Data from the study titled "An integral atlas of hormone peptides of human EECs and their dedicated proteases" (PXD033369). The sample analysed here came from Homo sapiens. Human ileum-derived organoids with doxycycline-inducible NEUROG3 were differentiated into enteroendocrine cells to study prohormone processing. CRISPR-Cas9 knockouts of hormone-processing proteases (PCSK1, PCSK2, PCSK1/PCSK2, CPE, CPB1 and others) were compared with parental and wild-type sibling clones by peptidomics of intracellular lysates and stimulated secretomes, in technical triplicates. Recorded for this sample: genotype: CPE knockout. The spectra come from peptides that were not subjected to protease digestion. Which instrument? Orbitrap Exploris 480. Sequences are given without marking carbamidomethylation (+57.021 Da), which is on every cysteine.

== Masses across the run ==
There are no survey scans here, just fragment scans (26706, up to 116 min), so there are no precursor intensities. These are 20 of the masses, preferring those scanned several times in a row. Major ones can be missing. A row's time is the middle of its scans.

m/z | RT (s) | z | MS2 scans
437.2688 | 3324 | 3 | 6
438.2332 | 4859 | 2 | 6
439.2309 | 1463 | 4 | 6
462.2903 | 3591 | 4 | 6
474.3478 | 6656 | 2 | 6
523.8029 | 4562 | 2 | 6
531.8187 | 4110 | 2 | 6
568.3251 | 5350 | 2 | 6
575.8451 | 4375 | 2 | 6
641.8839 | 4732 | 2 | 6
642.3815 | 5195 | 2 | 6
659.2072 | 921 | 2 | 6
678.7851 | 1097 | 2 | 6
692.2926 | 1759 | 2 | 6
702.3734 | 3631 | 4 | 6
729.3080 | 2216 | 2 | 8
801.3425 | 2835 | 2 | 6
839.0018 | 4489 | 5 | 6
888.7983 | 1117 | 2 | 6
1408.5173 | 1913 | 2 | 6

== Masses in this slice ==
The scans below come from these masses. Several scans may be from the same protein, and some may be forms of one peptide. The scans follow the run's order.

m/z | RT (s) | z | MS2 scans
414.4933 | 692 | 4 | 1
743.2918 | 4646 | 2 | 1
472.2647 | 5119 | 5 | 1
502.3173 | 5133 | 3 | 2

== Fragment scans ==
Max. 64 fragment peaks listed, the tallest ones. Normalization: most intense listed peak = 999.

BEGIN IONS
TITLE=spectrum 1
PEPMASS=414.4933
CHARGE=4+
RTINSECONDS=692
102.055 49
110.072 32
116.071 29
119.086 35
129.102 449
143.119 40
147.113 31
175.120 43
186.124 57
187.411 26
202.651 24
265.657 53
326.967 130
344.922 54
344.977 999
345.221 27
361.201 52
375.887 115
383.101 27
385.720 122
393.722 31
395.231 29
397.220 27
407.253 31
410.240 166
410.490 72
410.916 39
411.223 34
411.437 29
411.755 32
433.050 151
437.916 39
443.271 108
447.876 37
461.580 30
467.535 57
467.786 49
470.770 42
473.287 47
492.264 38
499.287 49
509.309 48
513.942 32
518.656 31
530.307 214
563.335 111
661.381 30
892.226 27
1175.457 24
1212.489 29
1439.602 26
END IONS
Ranking:
1. KKCIQDFKKIHIP [uncertain]
Fragment ions: immonium H at 110.07, y1 at 116.07, b2^2 at 129.10, b4^2 at 265.66, y9^3 at 375.89, precursor-NH3^4 at 410.24, precursor-NH3^4 13C at 410.49, y8^2 at 499.29, b4 at 530.31, y9^2 at 563.34

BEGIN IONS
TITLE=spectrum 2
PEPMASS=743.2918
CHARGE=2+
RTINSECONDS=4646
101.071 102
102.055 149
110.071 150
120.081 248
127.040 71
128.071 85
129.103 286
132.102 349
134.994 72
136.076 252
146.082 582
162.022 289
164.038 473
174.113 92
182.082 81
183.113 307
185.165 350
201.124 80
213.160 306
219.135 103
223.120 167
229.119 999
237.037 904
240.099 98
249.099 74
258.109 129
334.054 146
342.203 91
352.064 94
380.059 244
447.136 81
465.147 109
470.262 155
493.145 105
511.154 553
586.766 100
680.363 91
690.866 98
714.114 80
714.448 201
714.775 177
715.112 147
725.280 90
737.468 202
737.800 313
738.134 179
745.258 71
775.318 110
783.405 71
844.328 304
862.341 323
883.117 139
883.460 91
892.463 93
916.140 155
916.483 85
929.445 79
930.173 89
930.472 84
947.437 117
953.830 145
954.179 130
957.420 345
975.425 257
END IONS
Ranking: no peptide assigned

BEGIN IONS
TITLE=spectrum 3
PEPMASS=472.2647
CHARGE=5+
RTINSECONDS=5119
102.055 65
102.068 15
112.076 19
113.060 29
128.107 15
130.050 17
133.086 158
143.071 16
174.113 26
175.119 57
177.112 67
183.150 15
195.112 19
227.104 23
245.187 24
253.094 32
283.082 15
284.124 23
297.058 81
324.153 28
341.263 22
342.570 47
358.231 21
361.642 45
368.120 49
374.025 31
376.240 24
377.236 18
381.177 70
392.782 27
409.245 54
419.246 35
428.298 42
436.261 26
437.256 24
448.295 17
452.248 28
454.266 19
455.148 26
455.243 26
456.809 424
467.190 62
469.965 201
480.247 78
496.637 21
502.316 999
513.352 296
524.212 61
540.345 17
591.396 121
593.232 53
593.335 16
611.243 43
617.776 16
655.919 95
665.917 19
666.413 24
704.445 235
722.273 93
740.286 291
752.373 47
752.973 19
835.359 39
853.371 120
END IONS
Ranking:
1. DHDVGSELPPEGVLGALLRVKR [secure]
Fragment ions: immonium E at 102.06, y1 at 175.12, int PP at 195.11, int PE at 227.10, b2 at 253.09, int PEG at 284.12, int PPE at 324.15, y9^3 at 342.57, b7-H2O^2 at 361.64, b3 at 368.12, int PPEG at 381.18, y6^2 at 392.78, y7^2 at 428.30, y8-NH3^2 at 448.30, y8^2 at 456.81, b4 at 467.19, y13^3 at 469.97, int PPEGV at 480.25, y14^3 at 502.32, y9^2 at 513.35, b5 at 524.21, y11^2 at 591.40, b6-H2O at 593.23, int PPEGVL at 593.34, b6 at 611.24, y12^2 at 655.92, y13^2 at 704.45, b7-H2O at 722.27, b7 at 740.29, y14^2 at 752.97, b8-H2O at 835.36, b8 at 853.37

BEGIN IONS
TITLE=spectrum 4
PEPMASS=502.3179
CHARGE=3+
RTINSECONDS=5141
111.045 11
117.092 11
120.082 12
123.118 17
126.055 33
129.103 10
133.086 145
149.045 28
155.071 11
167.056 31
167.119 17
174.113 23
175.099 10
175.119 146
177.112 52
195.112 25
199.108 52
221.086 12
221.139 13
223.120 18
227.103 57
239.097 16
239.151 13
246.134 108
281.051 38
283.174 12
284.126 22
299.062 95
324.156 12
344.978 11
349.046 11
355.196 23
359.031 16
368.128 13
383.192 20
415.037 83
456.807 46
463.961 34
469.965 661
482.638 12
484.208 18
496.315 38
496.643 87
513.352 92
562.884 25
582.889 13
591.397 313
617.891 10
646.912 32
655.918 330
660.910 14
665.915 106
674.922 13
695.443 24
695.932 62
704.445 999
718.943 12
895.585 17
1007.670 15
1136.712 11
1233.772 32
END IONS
Against scan 3, the neutral mass is about 852.36 Da lighter. Recurring here: scan 3's y1, y8^2, y9^2, y11^2, y12^2, y13^2 and y13^3.
Ranking:
1. PPEGVLGALLRVKR [secure]
Fragment ions: a2 at 167.12, y1 at 175.12, b2 at 195.11, int PE-CO at 199.11, int PE at 227.10, int PEG at 284.13, b3 at 324.16, int PEGV at 383.19, y8^2 at 456.81, y13^3 at 469.97, precursor-H2O^3 at 496.32, precursor-NH3^3 at 496.64, y9^2 at 513.35, y10^2 at 562.88, y11-NH3^2 at 582.89, y11^2 at 591.40, y12-H2O^2 at 646.91, y12^2 at 655.92, b13^2 at 665.92, y13-H2O^2 at 695.44, y13-NH3^2 at 695.93, y13^2 at 704.45, y8-NH3 at 895.59

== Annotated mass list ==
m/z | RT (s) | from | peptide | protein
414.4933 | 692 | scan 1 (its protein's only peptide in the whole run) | KKCIQDFKKIHIP (only a guess) | KCTD8, if the peptide is right (rests on one peptide)
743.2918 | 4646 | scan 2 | unknown | -
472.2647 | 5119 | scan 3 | DHDVGSELPPEGVLGALLRVKR | PCSK1N
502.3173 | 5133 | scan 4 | PPEGVLGALLRVKR | PCSK1N

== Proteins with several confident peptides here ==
- Scans 3 and 4: 2 peptides of ProSAAS (PCSK1N, Q9UHG2). These scans cover residues 223-244 of its 260 residues.